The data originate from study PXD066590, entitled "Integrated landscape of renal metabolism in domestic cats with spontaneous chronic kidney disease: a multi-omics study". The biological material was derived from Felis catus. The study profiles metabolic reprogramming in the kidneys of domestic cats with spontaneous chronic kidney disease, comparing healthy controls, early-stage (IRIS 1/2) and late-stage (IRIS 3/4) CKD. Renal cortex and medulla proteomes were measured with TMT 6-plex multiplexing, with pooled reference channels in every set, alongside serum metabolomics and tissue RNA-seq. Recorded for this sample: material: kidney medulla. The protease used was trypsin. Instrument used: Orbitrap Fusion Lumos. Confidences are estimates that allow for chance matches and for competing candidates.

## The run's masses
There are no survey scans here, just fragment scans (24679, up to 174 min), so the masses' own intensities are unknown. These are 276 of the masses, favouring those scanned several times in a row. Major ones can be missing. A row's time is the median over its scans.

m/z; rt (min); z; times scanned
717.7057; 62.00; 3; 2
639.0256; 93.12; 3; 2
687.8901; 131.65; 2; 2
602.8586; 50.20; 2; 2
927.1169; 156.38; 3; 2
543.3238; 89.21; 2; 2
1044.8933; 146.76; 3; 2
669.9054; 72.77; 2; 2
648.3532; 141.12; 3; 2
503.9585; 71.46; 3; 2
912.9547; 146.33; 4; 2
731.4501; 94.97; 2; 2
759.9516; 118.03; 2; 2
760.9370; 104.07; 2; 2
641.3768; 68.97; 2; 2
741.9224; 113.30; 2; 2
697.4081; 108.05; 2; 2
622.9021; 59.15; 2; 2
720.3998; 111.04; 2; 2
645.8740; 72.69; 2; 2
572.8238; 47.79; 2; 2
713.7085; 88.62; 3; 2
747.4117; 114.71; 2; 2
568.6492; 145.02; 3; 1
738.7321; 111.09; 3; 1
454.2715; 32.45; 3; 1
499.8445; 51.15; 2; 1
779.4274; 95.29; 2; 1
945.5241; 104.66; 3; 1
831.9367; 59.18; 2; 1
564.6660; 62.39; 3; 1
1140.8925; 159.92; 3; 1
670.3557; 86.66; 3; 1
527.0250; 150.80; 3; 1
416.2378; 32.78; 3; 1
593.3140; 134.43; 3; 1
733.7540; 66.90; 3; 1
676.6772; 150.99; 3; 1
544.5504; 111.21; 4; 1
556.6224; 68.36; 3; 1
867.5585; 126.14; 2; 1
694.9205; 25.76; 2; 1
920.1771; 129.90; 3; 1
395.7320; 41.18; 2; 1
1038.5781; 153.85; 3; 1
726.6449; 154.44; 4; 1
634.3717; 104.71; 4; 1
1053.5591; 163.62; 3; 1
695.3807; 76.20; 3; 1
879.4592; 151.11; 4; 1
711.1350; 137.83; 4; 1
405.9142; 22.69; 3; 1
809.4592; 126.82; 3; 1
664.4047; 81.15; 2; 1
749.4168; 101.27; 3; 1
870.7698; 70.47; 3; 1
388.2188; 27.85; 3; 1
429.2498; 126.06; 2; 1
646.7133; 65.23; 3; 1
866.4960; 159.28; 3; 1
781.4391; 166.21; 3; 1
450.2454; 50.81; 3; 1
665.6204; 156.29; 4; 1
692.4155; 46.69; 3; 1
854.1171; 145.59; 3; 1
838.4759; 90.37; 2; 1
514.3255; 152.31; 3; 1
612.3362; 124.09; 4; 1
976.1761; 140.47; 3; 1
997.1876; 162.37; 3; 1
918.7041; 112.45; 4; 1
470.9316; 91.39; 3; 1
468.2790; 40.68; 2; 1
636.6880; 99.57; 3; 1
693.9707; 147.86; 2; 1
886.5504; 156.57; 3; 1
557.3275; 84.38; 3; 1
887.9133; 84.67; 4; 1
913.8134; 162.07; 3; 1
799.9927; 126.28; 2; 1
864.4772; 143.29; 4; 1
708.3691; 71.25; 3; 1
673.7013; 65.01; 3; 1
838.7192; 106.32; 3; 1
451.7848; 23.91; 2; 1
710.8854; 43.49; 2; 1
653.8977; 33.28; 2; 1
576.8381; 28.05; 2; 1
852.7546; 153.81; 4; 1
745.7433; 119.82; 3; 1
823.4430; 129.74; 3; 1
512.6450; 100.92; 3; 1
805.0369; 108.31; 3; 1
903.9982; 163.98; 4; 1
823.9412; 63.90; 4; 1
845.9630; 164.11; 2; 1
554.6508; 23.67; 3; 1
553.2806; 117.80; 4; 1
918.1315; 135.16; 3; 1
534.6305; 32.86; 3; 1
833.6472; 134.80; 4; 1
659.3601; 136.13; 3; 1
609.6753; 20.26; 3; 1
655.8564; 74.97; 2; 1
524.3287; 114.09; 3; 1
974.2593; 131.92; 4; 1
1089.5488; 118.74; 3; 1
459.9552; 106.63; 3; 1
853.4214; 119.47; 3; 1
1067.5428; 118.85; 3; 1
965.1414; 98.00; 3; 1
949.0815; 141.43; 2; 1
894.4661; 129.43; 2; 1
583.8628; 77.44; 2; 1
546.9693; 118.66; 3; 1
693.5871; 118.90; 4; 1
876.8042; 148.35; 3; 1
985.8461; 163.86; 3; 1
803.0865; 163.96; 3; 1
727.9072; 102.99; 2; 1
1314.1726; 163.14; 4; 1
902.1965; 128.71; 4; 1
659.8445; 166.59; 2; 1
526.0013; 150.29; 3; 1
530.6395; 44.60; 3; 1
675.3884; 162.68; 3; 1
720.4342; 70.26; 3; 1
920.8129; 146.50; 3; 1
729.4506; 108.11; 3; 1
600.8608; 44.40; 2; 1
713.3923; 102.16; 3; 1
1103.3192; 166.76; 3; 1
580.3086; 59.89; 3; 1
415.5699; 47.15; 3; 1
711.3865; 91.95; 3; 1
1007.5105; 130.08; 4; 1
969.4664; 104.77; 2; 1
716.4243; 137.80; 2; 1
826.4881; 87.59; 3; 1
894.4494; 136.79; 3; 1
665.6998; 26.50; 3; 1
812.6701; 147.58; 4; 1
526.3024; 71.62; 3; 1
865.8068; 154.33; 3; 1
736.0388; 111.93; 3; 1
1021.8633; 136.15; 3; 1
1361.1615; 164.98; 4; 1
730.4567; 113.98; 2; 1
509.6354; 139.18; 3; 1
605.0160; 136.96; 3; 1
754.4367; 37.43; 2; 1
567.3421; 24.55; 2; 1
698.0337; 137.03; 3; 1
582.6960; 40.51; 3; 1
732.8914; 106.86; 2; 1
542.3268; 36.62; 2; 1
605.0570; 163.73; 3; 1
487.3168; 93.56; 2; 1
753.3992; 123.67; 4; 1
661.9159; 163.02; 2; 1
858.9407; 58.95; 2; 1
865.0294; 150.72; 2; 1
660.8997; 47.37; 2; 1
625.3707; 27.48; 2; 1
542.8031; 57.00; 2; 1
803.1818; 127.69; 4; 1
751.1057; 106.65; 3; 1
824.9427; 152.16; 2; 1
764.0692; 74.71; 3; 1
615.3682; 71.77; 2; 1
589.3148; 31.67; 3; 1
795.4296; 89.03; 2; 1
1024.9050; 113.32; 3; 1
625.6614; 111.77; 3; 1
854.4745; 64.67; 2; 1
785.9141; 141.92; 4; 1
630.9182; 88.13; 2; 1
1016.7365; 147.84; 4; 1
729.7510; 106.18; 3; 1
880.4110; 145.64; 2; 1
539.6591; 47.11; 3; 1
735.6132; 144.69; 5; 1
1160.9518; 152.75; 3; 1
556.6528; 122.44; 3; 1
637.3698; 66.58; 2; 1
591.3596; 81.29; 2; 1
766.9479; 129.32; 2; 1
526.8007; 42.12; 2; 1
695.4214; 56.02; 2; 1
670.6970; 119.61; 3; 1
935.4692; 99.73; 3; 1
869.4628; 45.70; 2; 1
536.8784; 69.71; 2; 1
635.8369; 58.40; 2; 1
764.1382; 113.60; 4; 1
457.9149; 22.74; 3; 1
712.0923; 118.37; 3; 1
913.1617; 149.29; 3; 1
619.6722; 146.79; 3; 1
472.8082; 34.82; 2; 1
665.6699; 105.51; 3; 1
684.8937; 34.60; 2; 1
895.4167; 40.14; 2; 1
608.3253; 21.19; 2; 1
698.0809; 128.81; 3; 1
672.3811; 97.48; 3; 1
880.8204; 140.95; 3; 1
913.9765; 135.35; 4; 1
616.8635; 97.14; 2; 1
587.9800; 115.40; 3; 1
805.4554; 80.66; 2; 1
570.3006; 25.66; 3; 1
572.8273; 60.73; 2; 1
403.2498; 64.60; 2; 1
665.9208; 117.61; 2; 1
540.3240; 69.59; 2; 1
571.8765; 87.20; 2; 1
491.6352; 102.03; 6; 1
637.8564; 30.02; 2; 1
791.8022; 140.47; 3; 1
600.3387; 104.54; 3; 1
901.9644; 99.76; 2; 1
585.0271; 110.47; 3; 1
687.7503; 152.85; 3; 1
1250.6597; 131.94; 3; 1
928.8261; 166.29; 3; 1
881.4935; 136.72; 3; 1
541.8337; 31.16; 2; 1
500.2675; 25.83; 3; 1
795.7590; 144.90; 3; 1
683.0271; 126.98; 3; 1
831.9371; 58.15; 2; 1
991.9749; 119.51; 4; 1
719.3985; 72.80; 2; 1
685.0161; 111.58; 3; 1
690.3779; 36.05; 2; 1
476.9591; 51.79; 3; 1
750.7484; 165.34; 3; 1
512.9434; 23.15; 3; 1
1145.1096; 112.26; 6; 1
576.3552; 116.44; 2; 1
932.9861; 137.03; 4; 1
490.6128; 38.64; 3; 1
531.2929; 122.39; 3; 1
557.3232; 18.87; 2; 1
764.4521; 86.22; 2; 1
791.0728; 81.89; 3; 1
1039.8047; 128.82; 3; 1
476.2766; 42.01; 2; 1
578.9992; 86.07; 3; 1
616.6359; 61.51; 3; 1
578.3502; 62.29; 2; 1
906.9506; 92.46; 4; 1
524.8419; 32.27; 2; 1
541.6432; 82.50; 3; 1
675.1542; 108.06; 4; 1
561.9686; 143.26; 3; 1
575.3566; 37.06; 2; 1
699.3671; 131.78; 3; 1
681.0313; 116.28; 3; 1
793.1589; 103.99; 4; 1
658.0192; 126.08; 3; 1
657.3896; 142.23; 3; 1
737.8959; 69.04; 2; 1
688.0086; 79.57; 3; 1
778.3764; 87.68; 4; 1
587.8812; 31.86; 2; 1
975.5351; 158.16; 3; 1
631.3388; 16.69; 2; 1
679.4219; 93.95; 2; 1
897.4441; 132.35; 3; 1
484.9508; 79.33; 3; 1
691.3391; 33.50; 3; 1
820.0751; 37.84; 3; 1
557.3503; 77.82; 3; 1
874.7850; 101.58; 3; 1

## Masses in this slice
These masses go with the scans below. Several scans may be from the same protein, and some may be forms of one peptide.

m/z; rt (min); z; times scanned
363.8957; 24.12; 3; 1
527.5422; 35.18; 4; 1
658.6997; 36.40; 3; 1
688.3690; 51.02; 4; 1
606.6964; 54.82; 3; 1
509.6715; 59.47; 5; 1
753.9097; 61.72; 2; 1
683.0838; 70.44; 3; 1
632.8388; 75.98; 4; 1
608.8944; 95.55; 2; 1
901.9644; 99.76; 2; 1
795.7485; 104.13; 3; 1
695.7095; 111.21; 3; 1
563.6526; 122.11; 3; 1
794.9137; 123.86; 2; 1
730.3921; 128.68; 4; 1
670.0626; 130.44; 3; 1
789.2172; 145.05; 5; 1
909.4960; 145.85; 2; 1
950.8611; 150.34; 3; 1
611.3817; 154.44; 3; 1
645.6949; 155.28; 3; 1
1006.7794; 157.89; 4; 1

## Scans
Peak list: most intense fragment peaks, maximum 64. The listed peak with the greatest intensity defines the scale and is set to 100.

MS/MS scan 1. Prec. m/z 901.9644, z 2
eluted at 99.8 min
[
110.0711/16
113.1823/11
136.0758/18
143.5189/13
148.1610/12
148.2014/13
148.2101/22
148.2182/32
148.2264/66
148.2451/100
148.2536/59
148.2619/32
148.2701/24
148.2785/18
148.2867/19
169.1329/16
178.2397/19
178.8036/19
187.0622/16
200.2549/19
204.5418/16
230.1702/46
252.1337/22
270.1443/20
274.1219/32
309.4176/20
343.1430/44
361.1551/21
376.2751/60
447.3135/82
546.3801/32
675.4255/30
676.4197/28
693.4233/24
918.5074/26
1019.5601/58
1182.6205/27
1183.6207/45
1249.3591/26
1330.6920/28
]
Putative peptide: unknown

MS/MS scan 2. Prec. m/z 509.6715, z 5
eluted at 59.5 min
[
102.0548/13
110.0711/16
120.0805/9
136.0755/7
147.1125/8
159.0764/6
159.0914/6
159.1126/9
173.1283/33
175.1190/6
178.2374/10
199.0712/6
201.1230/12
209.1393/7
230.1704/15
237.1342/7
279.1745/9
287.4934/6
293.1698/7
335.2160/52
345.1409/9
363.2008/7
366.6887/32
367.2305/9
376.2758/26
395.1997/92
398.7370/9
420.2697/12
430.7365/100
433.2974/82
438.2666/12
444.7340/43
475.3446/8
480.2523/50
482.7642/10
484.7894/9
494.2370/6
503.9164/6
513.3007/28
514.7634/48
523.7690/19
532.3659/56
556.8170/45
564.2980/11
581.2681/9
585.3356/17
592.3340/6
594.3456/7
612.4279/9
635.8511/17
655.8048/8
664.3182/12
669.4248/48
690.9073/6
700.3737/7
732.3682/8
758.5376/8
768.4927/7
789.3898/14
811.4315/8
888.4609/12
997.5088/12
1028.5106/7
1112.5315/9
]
Putative peptide: [TMT6plex]-HAFM[Oxidation]GVASVESASGEAVHVGK[TMT6plex] 0.99
Protein: Alpha-2-HS-glycoprotein (AHSG, A0ABI7YYG7)
Annotated peaks: 395.1997: b5++; 433.2974: y2; 532.3659: y3; 335.2160: y4++; 480.2523: b7++; 669.4248: y4; 514.7634: b8-H2O++; 556.8170: y9++; 444.7340: b6++; 366.6887: b4++; 513.3007: y8++; 376.2758: y1; 523.7690: b8++; 585.3356: b3; 635.8511: y11++; 110.0711: immonium H; 230.1704: tag ion; 789.3898: b5; 102.0548: immonium E; 438.2666: b2; 888.4609: b6; 420.2697: y6++; 564.2980: b9-H2O++; 367.2305: b1; 120.0805: immonium F; 345.1409: int(ASGE); 484.7894: y7++; 732.3682: b4; 293.1698: b3++; 209.1393: int(VH-CO); 237.1342: int(VH); 768.4927: y5; 700.3737: y12++; 1028.5106: b8-H2O; 592.3340: y10++; 159.0764: int(AS)

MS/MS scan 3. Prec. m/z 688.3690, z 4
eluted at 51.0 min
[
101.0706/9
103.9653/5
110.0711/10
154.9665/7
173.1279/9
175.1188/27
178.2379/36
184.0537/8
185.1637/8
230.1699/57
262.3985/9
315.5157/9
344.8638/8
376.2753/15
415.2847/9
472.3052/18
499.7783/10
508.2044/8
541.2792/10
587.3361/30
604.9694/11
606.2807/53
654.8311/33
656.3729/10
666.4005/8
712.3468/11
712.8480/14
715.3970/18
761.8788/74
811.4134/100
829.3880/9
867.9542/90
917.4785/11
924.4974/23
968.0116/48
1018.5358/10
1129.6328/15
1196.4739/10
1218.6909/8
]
Putative peptide: K[TMT6plex]GGDQTSLLVVDK[TMT6plex]ETDHMYR 0.99
Protein: PDZ domain-containing protein (PDZK1, A0ABI7ZKX1)
Annotated peaks: 811.4134: y11++; 867.9542: y12++; 761.8788: y10++; 230.1699: tag ion; 606.2807: y4; 968.0116: y14++; 654.8311: y8++; 587.3361: b4; 175.1188: y1; 924.4974: y13++; 715.3970: b5; 472.3052: b3; 1129.6328: b9; 712.8480: y9++ 13C; 712.3468: y9++; 110.0711: immonium H; 499.7783: b8-H2O++; 541.2792: y11+++; 1018.5358: y15++; 415.2847: b2; 101.0706: immonium Q

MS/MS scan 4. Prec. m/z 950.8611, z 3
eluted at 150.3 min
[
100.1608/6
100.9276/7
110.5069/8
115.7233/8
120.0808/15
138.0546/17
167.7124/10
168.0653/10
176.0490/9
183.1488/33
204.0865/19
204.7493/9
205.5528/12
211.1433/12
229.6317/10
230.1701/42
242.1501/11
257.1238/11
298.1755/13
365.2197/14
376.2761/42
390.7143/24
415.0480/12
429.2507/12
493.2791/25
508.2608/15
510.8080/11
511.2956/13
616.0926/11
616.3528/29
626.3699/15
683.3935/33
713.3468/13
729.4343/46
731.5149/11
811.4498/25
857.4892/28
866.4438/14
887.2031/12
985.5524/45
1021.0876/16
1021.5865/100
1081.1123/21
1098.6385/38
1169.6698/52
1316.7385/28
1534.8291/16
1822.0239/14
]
Putative peptide: unknown

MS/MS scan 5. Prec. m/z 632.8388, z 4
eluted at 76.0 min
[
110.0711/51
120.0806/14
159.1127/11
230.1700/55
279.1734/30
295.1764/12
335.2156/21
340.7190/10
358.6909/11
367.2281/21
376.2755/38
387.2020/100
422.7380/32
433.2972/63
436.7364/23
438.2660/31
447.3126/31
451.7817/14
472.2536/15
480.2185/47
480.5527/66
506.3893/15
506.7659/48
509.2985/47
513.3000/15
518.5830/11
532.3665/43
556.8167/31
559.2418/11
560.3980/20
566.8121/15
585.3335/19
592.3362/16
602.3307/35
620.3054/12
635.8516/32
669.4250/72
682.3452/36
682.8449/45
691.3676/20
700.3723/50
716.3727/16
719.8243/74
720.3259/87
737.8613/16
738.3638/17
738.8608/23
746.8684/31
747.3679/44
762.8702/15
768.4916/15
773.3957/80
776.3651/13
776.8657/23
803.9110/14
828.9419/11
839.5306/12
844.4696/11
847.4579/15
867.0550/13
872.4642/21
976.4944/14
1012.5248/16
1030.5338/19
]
Relative to scan 2, the neutral mass is about 16.00 Da lighter. The peaks in common include that scan's y4, y4++, y5, y8++, y9++, y10++, y11++ and y12++. Shifted by that mass, divided by the ion's charge: scan 2's b4 to 716.3727, b4++ to 358.6909, b5 to 773.3957, b5++ to 387.2020, b6 to 872.4642.
Putative peptide: [TMT6plex]-HAFMGVASVESASGEAVHVGK[TMT6plex] 0.99
Protein: Alpha-2-HS-glycoprotein (AHSG, A0ABI7YYG7)
Annotated peaks: 387.2020: b5++; 773.3957: b5; 669.4250: y4; 433.2972: y2; 230.1700: tag ion; 110.0711: immonium H; 700.3723: y12++; 506.7659: b8-H2O++; 532.3665: y3; 376.2755: y1; 635.8516: y11++; 438.2660: b2; 556.8167: y9++; 436.7364: b6++; 872.4642: b6; 335.2156: y4++; 367.2281: b1; 691.3676: y12-H2O++; 585.3335: b3; 1030.5338: b8; 592.3362: y10++; 1012.5248: b8-H2O; 716.3727: b4; 472.2536: b7++; 768.4916: y5; 513.3000: y8++; 120.0806: immonium F; 839.5306: y6; 358.6909: b4++; 844.4696: a6; 828.9419: y15++

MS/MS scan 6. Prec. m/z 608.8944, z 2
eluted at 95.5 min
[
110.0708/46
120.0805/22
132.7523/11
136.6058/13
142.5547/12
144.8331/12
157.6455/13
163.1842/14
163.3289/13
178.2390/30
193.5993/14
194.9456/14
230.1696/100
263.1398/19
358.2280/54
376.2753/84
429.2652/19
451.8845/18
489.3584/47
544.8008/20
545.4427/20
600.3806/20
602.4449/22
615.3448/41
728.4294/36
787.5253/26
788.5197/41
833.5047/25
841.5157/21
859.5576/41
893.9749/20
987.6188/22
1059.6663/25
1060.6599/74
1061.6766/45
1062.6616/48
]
Putative peptide: none found

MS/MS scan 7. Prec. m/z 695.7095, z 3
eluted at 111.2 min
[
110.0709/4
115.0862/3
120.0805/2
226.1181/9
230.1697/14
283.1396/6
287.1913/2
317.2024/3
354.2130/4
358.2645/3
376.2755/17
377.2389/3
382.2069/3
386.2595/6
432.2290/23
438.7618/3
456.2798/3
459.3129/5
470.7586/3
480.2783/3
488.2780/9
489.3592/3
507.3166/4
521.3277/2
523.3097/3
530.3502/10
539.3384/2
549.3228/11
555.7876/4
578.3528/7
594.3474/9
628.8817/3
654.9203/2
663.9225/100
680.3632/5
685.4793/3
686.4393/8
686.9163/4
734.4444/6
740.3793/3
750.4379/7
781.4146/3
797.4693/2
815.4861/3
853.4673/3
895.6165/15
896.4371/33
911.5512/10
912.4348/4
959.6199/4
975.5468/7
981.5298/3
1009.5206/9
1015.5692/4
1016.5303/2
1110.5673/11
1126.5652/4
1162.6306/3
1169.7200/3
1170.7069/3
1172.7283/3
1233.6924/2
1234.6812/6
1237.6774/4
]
Putative peptide: [TMT6plex]-GVYMTDITPQGVAM[Oxidation]K[TMT6plex] 0.99
Protein: PDZ domain-containing protein (PDZK1, A0ABI7ZKX1)
Annotated peaks: 896.4371: b6; 376.2755: y1; 230.1697: tag ion; 549.3228: b3; 1110.5673: b8; 530.3502: y3-CH4SO; 911.5512: y7-CH4SO; 1009.5206: b7; 594.3474: y3; 488.2780: y7++; 686.4393: y5-CH4SO; 750.4379: y5; 975.5468: y7; 386.2595: b2; 283.1396: int(PQG); 680.3632: b4; 459.3129: y2-CH4SO; 382.2069: int(PQGV); 456.2798: y7-CH4SO++; 523.3097: y2; 358.2645: a2; 781.4146: b5; 981.5298: a7; 521.3277: a3; 287.1913: b1

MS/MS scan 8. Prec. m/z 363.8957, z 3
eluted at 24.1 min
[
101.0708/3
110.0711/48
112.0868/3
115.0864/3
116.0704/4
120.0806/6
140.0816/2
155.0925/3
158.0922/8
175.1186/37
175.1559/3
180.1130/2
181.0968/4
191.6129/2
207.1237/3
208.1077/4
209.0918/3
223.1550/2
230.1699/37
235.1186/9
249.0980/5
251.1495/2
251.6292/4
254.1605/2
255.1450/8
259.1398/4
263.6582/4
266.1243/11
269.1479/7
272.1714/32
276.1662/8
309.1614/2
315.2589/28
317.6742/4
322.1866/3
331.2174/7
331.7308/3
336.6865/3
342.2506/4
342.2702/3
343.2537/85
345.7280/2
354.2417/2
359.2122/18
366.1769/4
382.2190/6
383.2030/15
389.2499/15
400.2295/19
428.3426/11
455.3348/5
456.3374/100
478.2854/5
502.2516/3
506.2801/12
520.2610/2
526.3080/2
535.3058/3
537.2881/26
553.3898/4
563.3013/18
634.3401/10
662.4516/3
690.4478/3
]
Putative peptide: [TMT6plex]-LLPHQPR 0.99
Protein: PDZ domain-containing protein (PDZK1, A0ABI7ZKX1)
Annotated peaks: 456.3374: b2; 343.2537: b1; 110.0711: immonium H; 175.1186: y1; 230.1699: tag ion; 272.1714: y2; 315.2589: a1; 537.2881: y4; 400.2295: y3; 383.2030: y3-NH3; 266.1243: int(HQ); 428.3426: a2; 634.3401: y5; 235.1186: int(PH); 158.0922: y1-NH3; 255.1450: y2-NH3; 269.1479: y4++; 382.2190: y3-H2O; 317.6742: y5++; 553.3898: b3; 207.1237: int(PH-CO); 101.0708: immonium Q; 112.0868: immonium R-NH3; 662.4516: a4; 690.4478: b4; 254.1605: y2-H2O; 345.7280: b4++; 309.1614: y5-NH3++; 520.2610: y4-NH3

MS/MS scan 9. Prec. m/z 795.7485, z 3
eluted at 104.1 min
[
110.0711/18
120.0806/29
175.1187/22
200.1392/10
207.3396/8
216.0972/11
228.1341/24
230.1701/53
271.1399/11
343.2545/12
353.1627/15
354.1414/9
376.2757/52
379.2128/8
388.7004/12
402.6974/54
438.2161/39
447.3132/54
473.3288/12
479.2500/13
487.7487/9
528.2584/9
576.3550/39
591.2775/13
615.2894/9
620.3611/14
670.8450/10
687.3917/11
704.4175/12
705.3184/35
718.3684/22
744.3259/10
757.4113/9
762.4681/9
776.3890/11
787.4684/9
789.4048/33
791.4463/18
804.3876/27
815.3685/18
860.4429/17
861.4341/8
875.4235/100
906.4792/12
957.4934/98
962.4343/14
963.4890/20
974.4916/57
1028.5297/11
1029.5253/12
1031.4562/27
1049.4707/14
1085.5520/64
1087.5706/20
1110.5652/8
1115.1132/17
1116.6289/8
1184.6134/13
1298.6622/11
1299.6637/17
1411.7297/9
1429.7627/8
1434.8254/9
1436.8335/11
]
Putative peptide: [TMT6plex]-SNC[Carbamidomethyl]NVAVINVGAPAAGMNAAVR 0.99
Protein: ATP-dependent 6-phosphofructokinase (PFKP, A0ABI7YTJ9)
Annotated peaks: 875.4235: b6; 957.4934: y10; 1085.5520: y12; 974.4916: b7; 230.1701: tag ion; 705.3184: b4; 789.4048: y8; 804.3876: b5; 228.1341: int(IN); 175.1187: y1; 718.3684: y7; 1087.5706: b8; 1299.6637: y14 13C; 860.4429: y9; 479.2500: y10++; 1184.6134: y13; 591.2775: b3; 1029.5253: y11 13C; 1028.5297: y11; 776.3890: a5; 1298.6622: y14; 271.1399: int(NVG); 200.1392: int(IN-CO)

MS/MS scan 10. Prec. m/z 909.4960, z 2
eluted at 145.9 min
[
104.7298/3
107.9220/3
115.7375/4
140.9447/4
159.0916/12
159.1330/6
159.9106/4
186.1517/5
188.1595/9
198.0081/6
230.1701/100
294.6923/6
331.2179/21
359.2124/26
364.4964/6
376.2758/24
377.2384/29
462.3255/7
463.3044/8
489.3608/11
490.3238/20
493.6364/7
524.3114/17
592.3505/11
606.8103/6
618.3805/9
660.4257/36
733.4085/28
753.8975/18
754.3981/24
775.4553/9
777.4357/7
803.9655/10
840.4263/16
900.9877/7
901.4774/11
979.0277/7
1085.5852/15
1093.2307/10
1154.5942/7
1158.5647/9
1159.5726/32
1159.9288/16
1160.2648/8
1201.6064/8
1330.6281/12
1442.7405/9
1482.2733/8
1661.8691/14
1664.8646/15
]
Putative peptide: [TMT6plex]-FLQDYFDGNLK[TMT6plex] 0.99
Protein: Protein disulfide-isomerase (PDIA3, A0ABI8ACP4)
Annotated peaks: 230.1701: tag ion; 660.4257: y4; 377.2384: b1; 733.4085: b4; 376.2758: y1; 490.3238: b2; 1085.5852: y7; 489.3608: y2; 618.3805: b3; 775.4553: y5; 1158.5647: b7; 900.9877: parent-NH3++; 462.3255: a2

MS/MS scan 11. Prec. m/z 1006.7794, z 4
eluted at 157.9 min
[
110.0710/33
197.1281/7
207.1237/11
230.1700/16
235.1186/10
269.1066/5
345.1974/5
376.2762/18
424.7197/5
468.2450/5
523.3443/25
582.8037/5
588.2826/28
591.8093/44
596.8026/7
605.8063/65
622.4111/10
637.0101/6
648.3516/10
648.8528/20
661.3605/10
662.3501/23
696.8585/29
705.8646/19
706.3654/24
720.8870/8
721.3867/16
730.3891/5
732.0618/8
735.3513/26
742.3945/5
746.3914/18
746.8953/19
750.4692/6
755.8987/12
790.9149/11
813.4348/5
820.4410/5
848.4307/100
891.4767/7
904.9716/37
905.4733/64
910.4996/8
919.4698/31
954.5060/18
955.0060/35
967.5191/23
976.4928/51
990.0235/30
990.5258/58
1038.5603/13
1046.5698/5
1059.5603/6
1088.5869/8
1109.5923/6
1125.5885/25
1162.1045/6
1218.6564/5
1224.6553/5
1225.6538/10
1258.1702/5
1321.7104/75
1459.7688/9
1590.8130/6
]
Putative peptide: [TMT6plex]-DQDFLAGPHISVADLVAITELMHPVSAGC[Carbamidomethyl]QVFK[TMT6plex] 0.99
Protein: glutathione transferase (A0ABI7ZEY2)
Annotated peaks: 848.4307: b5; 1321.7104: y10; 605.8063: b9++; 905.4733: b15++ 13C; 990.5258: b17++ 13C; 976.4928: b7; 904.9716: b15++; 955.0060: b16++ 13C; 110.0710: immonium H; 919.4698: b6; 990.0235: b17++; 696.8585: b11-H2O++; 588.2826: b3; 735.3513: b4; 1125.5885: y8; 523.3443: y2; 706.3654: b11++ 13C; 967.5191: y6; 662.3501: b10++; 705.8646: b11++; 746.8953: b12-H2O++ 13C; 376.2762: y1; 954.5060: b16++; 746.3914: b12-H2O++; 230.1700: tag ion; 1038.5603: y7; 790.9149: b13++; 207.1237: int(PH-CO); 622.4111: y3; 235.1186: int(PH); 661.3605: y10++; 720.8870: y11-H2O++; 1088.5869: b19-NH3++; 910.4996: y5; 596.8026: b9-H2O++; 197.1281: int(PV); 891.4767: a6; 1059.5603: y28+++; 750.4692: y4; 1046.5698: b18++; 345.1974: b1; 269.1066: int(MH); 820.4410: a5; 1224.6553: y9; 1258.1702: y21++

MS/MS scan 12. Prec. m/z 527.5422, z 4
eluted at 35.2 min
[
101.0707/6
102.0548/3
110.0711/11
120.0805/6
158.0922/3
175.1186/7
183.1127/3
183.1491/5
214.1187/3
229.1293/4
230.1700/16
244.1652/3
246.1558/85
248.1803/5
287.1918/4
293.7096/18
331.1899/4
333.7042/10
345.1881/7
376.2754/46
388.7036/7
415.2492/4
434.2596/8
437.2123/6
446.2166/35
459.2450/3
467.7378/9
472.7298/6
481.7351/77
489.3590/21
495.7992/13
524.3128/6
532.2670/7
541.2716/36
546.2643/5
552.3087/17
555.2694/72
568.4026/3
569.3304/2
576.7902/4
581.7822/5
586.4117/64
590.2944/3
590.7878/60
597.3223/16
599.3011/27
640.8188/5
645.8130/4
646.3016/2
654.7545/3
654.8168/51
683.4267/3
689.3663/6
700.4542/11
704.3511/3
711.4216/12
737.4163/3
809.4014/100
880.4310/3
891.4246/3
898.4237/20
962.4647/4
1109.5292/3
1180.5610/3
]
Putative peptide: [TMT6plex]-GQHHSDAFAQVNPLK[TMT6plex] 0.99
Protein: glutathione transferase (A0ABI7ZEY2)
Annotated peaks: 481.7351: b7++; 555.2694: b8++; 586.4117: y3; 590.7878: b9++; 654.8168: b10++; 376.2754: y1; 446.2166: b6++; 489.3590: y2; 293.7096: y3++; 552.3087: b3; 230.1700: tag ion; 700.4542: y4; 110.0711: immonium H; 345.1881: b4++; 388.7036: b5++; 120.0805: immonium F; 101.0707: immonium Q; 472.7298: b7-H2O++; 437.2123: b6-H2O++; 689.3663: b4; 524.3128: a3; 546.2643: b8-H2O++; 581.7822: b9-H2O++; 287.1918: b1; 645.8130: b10-H2O++; 962.4647: b7; 415.2492: b2; 891.4246: b6; 704.3511: b11++; 1180.5610: b9; 568.4026: y3-H2O; 1109.5292: b8; 683.4267: y4-NH3; 214.1187: int(VN); 646.3016: b10-NH3++

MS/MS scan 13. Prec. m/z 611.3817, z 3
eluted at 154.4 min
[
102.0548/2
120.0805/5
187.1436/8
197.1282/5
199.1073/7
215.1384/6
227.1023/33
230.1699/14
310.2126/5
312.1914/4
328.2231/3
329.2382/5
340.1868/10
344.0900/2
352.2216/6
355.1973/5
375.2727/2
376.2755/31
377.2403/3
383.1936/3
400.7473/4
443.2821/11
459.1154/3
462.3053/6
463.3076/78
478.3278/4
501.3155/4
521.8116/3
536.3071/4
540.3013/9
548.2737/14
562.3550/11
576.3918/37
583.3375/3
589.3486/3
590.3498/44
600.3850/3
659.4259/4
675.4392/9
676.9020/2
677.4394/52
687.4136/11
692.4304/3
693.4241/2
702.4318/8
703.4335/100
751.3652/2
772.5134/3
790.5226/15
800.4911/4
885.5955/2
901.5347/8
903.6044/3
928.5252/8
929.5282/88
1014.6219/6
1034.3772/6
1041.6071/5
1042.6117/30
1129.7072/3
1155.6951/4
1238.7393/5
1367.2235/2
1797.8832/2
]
Putative peptide: [TMT6plex]-VNFLPEIITLSK[TMT6plex] 0.99
Protein: AAA+ ATPase domain-containing protein (DYNC1H1, A0ABI7XU61)
Annotated peaks: 703.4335: b4; 929.5282: b6; 463.3076: y2; 677.4394: y4; 590.3498: b3; 576.3918: y3; 227.1023: int(PE); 376.2755: y1; 1042.6117: b7; 790.5226: y5; 230.1699: tag ion; 562.3550: a3; 443.2821: b2; 340.1868: int(LPE); 675.4392: a4; 187.1436: int(IT-CO); 901.5347: a6; 199.1073: int(PE-CO); 215.1384: int(IT); 1014.6219: a7; 197.1282: int(IT-H2O); 310.2126: int(IIT-H2O); 329.2382: b1; 1238.7393: b9-H2O; 120.0805: immonium F; 1155.6951: b8; 800.4911: b5; 659.4259: y4-H2O; 903.6044: y6; 1129.7072: y8; 328.2231: int(IIT); 772.5134: y5-H2O; 885.5955: y6-H2O; 102.0548: immonium E

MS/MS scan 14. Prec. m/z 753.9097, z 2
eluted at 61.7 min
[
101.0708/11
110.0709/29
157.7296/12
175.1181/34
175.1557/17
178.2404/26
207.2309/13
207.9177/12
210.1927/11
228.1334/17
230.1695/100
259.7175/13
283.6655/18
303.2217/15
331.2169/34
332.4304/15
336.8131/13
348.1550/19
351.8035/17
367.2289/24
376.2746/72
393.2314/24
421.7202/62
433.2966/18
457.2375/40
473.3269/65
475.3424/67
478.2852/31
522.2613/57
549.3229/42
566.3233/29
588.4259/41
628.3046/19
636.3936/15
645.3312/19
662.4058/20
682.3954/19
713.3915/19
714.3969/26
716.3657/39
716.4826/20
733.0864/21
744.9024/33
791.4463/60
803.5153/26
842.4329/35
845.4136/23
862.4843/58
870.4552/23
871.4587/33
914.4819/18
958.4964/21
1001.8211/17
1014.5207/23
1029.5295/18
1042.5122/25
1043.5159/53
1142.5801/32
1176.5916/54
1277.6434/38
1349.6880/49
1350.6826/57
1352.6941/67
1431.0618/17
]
Putative peptide: [TMT6plex]-TFALEAPSSAQR 0.99
Protein: Cubilin (CUBN, A0ABI7YTC7)
Annotated peaks: 230.1695: tag ion; 791.4463: b5; 862.4843: b6; 1176.5916: y11; 549.3229: b3; 716.3657: y7; 175.1181: y1; 331.2169: b1; 744.9024: parent-H2O++; 478.2852: b2; 845.4136: y8; 958.4964: y9; 662.4058: b4; 645.3312: y6; 628.3046: y6-NH3; 1029.5295: y10; 303.2217: a1; 101.0708: immonium Q

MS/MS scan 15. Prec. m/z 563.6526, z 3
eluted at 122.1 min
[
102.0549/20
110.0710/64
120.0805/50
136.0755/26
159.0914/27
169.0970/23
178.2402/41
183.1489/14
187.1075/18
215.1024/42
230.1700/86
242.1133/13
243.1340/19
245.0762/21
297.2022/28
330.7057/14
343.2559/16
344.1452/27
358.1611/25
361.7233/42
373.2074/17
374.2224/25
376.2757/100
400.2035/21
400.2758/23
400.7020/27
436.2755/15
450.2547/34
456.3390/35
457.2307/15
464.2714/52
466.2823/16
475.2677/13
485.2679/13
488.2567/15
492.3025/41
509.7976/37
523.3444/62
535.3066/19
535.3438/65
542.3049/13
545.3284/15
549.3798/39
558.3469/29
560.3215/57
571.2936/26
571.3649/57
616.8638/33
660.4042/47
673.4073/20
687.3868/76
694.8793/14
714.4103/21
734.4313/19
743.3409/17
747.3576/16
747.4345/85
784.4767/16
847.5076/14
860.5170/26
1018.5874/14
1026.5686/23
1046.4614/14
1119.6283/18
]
Putative peptide: unknown

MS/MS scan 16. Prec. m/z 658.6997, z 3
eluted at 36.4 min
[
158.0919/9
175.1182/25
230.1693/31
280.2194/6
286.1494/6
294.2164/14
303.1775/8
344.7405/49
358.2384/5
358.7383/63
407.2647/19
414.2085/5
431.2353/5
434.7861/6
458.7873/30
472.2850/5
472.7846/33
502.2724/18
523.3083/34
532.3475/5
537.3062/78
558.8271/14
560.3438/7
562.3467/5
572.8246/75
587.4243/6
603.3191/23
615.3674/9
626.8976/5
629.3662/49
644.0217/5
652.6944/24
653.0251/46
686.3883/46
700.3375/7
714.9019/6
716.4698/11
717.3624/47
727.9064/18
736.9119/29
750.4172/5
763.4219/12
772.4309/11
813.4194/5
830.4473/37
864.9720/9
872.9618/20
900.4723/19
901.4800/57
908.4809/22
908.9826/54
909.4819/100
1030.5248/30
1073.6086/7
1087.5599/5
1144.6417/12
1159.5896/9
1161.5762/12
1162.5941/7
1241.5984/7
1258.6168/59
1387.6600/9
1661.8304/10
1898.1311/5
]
Putative peptide: [TMT6plex]-K[TMT6plex]EPMEALNTAQGAR 0.99
Protein: Transmembrane protein 65 (TMEM65, A0ABI7YJ52)
Annotated peaks: 537.3062: b5++; 572.8246: b6++; 358.7383: b2++; 1258.6168: y12; 901.4800: y9; 629.3662: b7++; 717.3624: y7; 686.3883: b8++; 653.0251: parent-NH3+++; 830.4473: y8; 472.7846: b4++; 230.1693: tag ion; 1030.5248: y10; 736.9119: b9++; 175.1182: y1; 652.6944: parent-H2O+++; 603.3191: y6; 407.2647: b3++; 727.9064: b9-H2O++; 502.2724: y5; 294.2164: b1++; 1161.5762: y11; 1144.6417: b6; 763.4219: b10-H2O++; 772.4309: b10++; 716.4698: b2; 158.0919: y1-NH3; 1387.6600: y13; 864.9720: b12++; 303.1775: y3; 1241.5984: y12-NH3; 700.3375: y7-NH3; 1073.6086: b5; 587.4243: b1; 286.1494: y3-NH3; 431.2353: y4; 813.4194: y8-NH3; 414.2085: y4-NH3

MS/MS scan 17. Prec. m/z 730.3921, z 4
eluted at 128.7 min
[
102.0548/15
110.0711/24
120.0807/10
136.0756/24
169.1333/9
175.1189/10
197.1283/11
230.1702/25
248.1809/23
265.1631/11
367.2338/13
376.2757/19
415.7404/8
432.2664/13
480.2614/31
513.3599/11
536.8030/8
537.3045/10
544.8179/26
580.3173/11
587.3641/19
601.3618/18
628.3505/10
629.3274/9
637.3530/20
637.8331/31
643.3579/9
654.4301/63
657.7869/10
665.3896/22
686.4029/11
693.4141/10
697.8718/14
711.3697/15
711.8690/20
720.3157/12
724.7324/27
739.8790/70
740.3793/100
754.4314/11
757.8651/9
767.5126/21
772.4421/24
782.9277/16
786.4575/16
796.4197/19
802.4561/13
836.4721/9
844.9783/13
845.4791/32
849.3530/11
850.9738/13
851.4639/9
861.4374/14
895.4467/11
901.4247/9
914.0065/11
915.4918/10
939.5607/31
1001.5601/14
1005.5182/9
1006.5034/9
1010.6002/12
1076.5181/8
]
Putative peptide: K[TMT6plex]TFSHELSDFGLESTAGDIPVVAIR 0.65; else [TMT6plex]-KTFSHELSDFGLESTAGDIPVVAIR 0.30
Protein: Protein disulfide-isomerase (PDIA3, A0ABI8ACP4)
Annotated peaks (first sequence): 740.3793: b11++ 13C; 739.8790: b11++; 654.4301: y6; 939.5607: y9; 480.2614: b6++; 637.8331: b9++; 230.1702: tag ion; 110.0711: immonium H; 767.5126: y7; 711.8690: b10++ 13C; 796.4197: b12++; 711.3697: b10++; 102.0548: immonium E; 367.2338: int(PVVA); 1010.6002: y10; 580.3173: b8++; 895.4467: b14-H2O++; 693.4141: b4; 120.0807: immonium F; 175.1189: y1; 537.3045: b7++ 13C; 915.4918: b24+++; 415.7404: b5++; 536.8030: b7++; 1076.5181: b18++

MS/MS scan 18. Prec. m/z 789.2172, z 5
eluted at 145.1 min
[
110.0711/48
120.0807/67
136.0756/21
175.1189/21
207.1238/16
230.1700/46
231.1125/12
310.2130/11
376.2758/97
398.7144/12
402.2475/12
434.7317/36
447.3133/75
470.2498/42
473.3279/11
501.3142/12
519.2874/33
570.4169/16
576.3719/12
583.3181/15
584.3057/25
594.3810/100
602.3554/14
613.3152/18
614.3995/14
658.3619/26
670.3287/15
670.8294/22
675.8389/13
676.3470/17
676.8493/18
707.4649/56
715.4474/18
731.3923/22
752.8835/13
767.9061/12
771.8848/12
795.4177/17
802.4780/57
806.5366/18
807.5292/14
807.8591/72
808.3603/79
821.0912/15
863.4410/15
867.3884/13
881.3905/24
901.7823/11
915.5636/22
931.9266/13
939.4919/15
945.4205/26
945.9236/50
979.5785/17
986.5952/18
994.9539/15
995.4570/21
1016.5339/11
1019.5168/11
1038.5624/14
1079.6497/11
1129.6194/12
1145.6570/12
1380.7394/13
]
Putative peptide: [TMT6plex]-QLMEHAVEGDC[Carbamidomethyl]DFQVLK[TMT6plex]QDGQFTVLFAK[TMT6plex] selected as M+1 0.98
Protein: Alpha-2-HS-glycoprotein (AHSG, A0ABI7YYG7)
Annotated peaks: 594.3810: y3; 376.2758: y1; 808.3603: b12++ 13C; 447.3133: y2; 807.8591: b12++; 120.0807: immonium F; 707.4649: y4; 945.9236: b14++ 13C; 110.0711: immonium H; 230.1700: tag ion; 470.2498: b6++; 434.7317: b5++; 945.4205: b14++; 584.3057: b8++; 881.3905: b13++; 731.3923: b4; 670.8294: b10++ 13C; 995.4570: b15++ 13C; 806.5366: y5; 570.4169: int(VLK[TMT6plex]); 939.4919: b6; 670.3287: b10++; 994.9539: b15++; 1038.5624: b7; 602.3554: b3; 576.3719: y3-H2O

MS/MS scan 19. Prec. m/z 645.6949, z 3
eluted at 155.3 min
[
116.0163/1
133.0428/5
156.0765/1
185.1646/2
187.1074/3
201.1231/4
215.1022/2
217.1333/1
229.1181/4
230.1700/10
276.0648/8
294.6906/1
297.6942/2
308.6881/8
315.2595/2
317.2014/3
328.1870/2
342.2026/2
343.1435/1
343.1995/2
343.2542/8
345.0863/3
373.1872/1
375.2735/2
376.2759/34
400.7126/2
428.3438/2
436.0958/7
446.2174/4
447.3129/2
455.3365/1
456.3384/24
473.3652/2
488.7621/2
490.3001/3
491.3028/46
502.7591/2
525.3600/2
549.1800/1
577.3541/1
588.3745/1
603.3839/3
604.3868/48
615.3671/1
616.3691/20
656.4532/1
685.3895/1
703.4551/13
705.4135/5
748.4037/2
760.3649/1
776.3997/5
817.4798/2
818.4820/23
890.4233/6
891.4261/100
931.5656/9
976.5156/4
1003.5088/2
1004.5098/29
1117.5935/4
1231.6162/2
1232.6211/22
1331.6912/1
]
Putative peptide: [TMT6plex]-LIC[Carbamidomethyl]C[Carbamidomethyl]DILDVLDK[TMT6plex] 0.99
Protein: 14-3-3 domain-containing protein (YWHAE, A0ABI8AMK1)
Annotated peaks: 891.4261: b5; 604.3868: y3; 491.3028: y2; 376.2759: y1; 1004.5098: b6; 456.3384: b2; 818.4820: y5; 1232.6211: b8; 616.3691: b3; 703.4551: y4; 230.1700: tag ion; 931.5656: y6; 343.2542: b1; 276.0648: int(C[Carbamidomethyl]D); 436.0958: int(C[Carbamidomethyl]C[Carbamidomethyl]D); 776.3997: b4; 133.0428: immonium C(cam); 229.1181: int(DI); 1117.5935: b7; 976.5156: a6; 201.1231: int(DI-CO); 187.1074: int(DV-CO); 342.2026: int(DIL); 315.2595: a1; 748.4037: a4; 215.1022: int(DV); 328.1870: int(LDV); 428.3438: a2; 588.3745: a3; 549.1800: int(IC[Carbamidomethyl]C[Carbamidomethyl]D); 1331.6912: b9

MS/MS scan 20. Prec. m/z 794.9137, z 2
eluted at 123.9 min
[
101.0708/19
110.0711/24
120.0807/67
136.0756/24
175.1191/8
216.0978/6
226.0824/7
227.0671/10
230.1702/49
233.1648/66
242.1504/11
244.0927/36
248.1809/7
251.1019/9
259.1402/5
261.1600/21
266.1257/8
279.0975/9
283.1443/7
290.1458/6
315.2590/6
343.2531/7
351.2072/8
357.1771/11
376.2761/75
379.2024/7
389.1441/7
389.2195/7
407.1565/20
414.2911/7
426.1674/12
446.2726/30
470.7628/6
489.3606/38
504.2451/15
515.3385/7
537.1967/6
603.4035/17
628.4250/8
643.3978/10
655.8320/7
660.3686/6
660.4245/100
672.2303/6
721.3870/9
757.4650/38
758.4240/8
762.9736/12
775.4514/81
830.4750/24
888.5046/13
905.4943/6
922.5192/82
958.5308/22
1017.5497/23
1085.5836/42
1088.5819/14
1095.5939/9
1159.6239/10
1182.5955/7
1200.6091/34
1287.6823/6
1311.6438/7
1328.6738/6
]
Relative to scan 10, the neutral mass is about 229.16 Da lighter. Shared peaks include scan 10's y1, y2, y4, y5 and y7. Shifted by that mass: scan 10's b2 to 261.1600, b3 to 389.2195, b4 to 504.2451.
Putative peptide: FLQDYFDGNLK[TMT6plex] 0.99
Protein: Protein disulfide-isomerase (PDIA3, A0ABI8ACP4)
Annotated peaks: 660.4245: y4; 922.5192: y6; 775.4514: y5; 376.2761: y1; 120.0807: immonium F; 233.1648: a2; 230.1702: tag ion; 1085.5836: y7; 489.3606: y2; 244.0927: int(QD); 1200.6091: y8; 136.0756: immonium Y; 261.1600: b2; 407.1565: int(QDY); 101.0708: immonium Q; 603.4035: y3; 504.2451: b4; 426.1674: int(DYF); 357.1771: int(LQD); 242.1504: int(LQ); 643.3978: y4-NH3; 251.1019: int(DY-CO); 721.3870: y10++; 279.0975: int(DY); 758.4240: y5-NH3; 389.2195: b3; 1182.5955: y8-H2O; 1311.6438: y9-NH3; 655.8320: y9-H2O++; 216.0978: int(QD-CO); 905.4943: y6-NH3; 1328.6738: y9

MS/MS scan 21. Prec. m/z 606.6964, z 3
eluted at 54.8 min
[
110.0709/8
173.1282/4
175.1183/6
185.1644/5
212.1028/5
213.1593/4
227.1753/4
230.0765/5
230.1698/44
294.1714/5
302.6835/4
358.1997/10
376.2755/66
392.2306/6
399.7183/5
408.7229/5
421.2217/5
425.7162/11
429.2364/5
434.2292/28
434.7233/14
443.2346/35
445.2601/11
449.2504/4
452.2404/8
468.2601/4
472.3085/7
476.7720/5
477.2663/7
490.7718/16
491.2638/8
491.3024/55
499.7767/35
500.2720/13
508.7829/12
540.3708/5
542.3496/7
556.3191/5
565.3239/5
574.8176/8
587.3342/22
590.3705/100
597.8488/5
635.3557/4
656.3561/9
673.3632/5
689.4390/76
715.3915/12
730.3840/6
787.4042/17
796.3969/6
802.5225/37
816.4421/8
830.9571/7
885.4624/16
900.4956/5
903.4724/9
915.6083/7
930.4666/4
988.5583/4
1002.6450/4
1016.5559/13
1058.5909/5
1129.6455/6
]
Compared with scan 3, the neutral mass is about 932.38 Da lighter. Shared peaks include scan 3's b3, b4, b5 and b9.
Putative peptide: K[TMT6plex]GGDQTSLLVVDK[TMT6plex] 0.65; else [TMT6plex]-KGGDQTSLLVVDK[TMT6plex] 0.30
Protein: PDZ domain-containing protein (PDZK1, A0ABI7ZKX1)
Annotated peaks (first sequence): 590.3705: y3; 689.4390: y4; 376.2755: y1; 491.3024: y2; 230.1698: tag ion; 802.5225: y5; 443.2346: b7-H2O++; 499.7767: b8-H2O++; 587.3342: b4; 885.4624: b7-H2O; 1016.5559: b8; 500.2720: b8-NH3++; 508.7829: b8++; 715.3915: b5; 358.1997: b5++; 903.4724: b7; 816.4421: b6; 452.2404: b7++; 915.6083: y6; 472.3085: b3; 1129.6455: b9; 185.1644: int(LV-CO); 565.3239: b9++; 230.0765: int(GGD); 294.1714: b4++; 399.7183: b6-H2O++; 408.7229: b6++; 556.3191: b9-H2O++; 227.1753: int(LL); 988.5583: a8; 1002.6450: y7; 213.1593: int(LV)

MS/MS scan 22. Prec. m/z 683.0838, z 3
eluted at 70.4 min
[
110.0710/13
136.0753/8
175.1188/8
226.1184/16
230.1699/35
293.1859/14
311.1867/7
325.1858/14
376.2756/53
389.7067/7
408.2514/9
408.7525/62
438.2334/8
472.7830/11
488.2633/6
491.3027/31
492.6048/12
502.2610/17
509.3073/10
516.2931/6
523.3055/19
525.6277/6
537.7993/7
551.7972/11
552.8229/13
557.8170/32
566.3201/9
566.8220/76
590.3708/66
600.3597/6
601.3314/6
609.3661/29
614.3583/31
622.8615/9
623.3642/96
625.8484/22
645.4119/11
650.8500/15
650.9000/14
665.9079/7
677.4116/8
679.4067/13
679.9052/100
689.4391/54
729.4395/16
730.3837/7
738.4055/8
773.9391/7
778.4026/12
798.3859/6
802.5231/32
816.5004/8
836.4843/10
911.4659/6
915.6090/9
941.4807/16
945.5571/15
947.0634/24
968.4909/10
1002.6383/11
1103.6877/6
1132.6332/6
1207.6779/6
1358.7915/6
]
Putative peptide: [TMT6plex]-K[TMT6plex]GGDQTSLLVVDK[TMT6plex] 0.99
Protein: PDZ domain-containing protein (PDZK1, A0ABI7ZKX1)
Annotated peaks: 679.9052: b9++; 623.3642: b8++; 566.8220: b7++; 590.3708: y3; 408.7525: b4++; 689.4391: y4; 376.2756: y1; 230.1699: tag ion; 557.8170: b7-H2O++; 802.5231: y5; 491.3027: y2; 614.3583: b8-H2O++; 523.3055: b6++; 729.4395: b10++; 472.7830: b5++; 1002.6383: y7; 836.4843: b12++; 915.6090: y6; 816.5004: b4; 677.4116: parent-NH3+++; 1132.6332: b7; 1358.7915: b9; 1103.6877: y8

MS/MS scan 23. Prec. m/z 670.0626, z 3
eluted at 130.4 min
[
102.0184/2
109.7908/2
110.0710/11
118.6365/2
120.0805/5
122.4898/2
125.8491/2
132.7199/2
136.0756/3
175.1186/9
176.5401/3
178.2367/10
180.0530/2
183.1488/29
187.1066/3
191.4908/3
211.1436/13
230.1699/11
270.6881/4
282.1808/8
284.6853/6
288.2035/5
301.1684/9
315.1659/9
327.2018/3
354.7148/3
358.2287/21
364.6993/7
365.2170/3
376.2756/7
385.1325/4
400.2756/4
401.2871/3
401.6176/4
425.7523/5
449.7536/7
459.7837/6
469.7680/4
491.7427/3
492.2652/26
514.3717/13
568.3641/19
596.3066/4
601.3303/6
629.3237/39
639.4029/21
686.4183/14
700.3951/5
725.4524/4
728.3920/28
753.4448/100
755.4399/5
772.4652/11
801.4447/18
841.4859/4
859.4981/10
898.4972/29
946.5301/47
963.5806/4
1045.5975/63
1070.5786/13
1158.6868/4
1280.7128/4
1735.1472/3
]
Putative peptide: [TMT6plex]-QPLANPIVSSGNSLLLR 0.99
Protein: Cubilin (CUBN, A0ABI7YTC7)
Annotated peaks: 753.4448: b5; 1045.5975: y10; 946.5301: y9; 183.1488: int(PL-CO); 358.2287: b1; 639.4029: b4; 568.3641: b3; 211.1436: int(PL); 514.3717: y4; 230.1699: tag ion; 772.4652: y7; 859.4981: y8; 175.1186: y1; 315.1659: int(NSL); 282.1808: int(PLA); 755.4399: y7-NH3; 288.2035: y2; 725.4524: a5; 963.5806: b7; 1158.6868: y11; 841.4859: y8-H2O; 401.2871: y3; 187.1066: int(VS)

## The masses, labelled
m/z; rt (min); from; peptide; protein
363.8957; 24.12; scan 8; [TMT6plex]-LLPHQPR; PDZK1
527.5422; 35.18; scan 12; [TMT6plex]-GQHHSDAFAQVNPLK[TMT6plex]; glutathione transferase (A0ABI7ZEY2)
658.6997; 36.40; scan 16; [TMT6plex]-K[TMT6plex]EPMEALNTAQGAR; TMEM65
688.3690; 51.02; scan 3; K[TMT6plex]GGDQTSLLVVDK[TMT6plex]ETDHMYR; PDZK1
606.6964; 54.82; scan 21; K[TMT6plex]GGDQTSLLVVDK[TMT6plex] (site uncertain); PDZK1
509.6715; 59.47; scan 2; [TMT6plex]-HAFM[Oxidation]GVASVESASGEAVHVGK[TMT6plex]; AHSG
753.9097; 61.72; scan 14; [TMT6plex]-TFALEAPSSAQR; CUBN
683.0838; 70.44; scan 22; [TMT6plex]-K[TMT6plex]GGDQTSLLVVDK[TMT6plex]; PDZK1
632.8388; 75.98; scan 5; [TMT6plex]-HAFMGVASVESASGEAVHVGK[TMT6plex]; AHSG
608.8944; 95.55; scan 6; unassigned; -
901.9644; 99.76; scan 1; unassigned; -
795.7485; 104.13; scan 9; [TMT6plex]-SNC[Carbamidomethyl]NVAVINVGAPAAGMNAAVR; PFKP
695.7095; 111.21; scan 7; [TMT6plex]-GVYMTDITPQGVAM[Oxidation]K[TMT6plex]; PDZK1
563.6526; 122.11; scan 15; unassigned; -
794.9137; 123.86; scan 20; FLQDYFDGNLK[TMT6plex]; PDIA3
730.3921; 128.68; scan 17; K[TMT6plex]TFSHELSDFGLESTAGDIPVVAIR (site uncertain); PDIA3
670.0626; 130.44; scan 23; [TMT6plex]-QPLANPIVSSGNSLLLR; CUBN
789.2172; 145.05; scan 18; [TMT6plex]-QLMEHAVEGDC[Carbamidomethyl]DFQVLK[TMT6plex]QDGQFTVLFAK[TMT6plex] selected as M+1; AHSG
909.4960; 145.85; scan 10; [TMT6plex]-FLQDYFDGNLK[TMT6plex]; PDIA3
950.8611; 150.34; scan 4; unassigned; -
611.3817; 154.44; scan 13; [TMT6plex]-VNFLPEIITLSK[TMT6plex]; DYNC1H1
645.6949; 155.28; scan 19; [TMT6plex]-LIC[Carbamidomethyl]C[Carbamidomethyl]DILDVLDK[TMT6plex]; YWHAE
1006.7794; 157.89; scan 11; [TMT6plex]-DQDFLAGPHISVADLVAITELMHPVSAGC[Carbamidomethyl]QVFK[TMT6plex]; glutathione transferase (A0ABI7ZEY2)

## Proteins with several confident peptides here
- Scans 2, 5 and 18: 2 peptides of Alpha-2-HS-glycoprotein (AHSG, A0ABI7YYG7). These scans cover residues 104-131 and 312-332 of its 361 residues.
- Scans 3, 7, 8, 21 and 22: 4 peptides of PDZ domain-containing protein (PDZK1, A0ABI7ZKX1). These scans cover residues 232-246, 311-317 and 385-404 of its 592 residues.
- Scans 10, 17 and 20: 2 peptides of Protein disulfide-isomerase (PDIA3, A0ABI8ACP4). These scans cover residues 305-329 and 352-362 of its 505 residues.
- Scans 11 and 12: 2 peptides of glutathione transferase (A0ABI7ZEY2). These scans cover residues 75-89 and 191-223 of its 277 residues.
- Scans 14 and 23: 2 peptides of Cubilin (CUBN, A0ABI7YTC7). These scans cover residues 1581-1597 and 3200-3211 of its 3620 residues.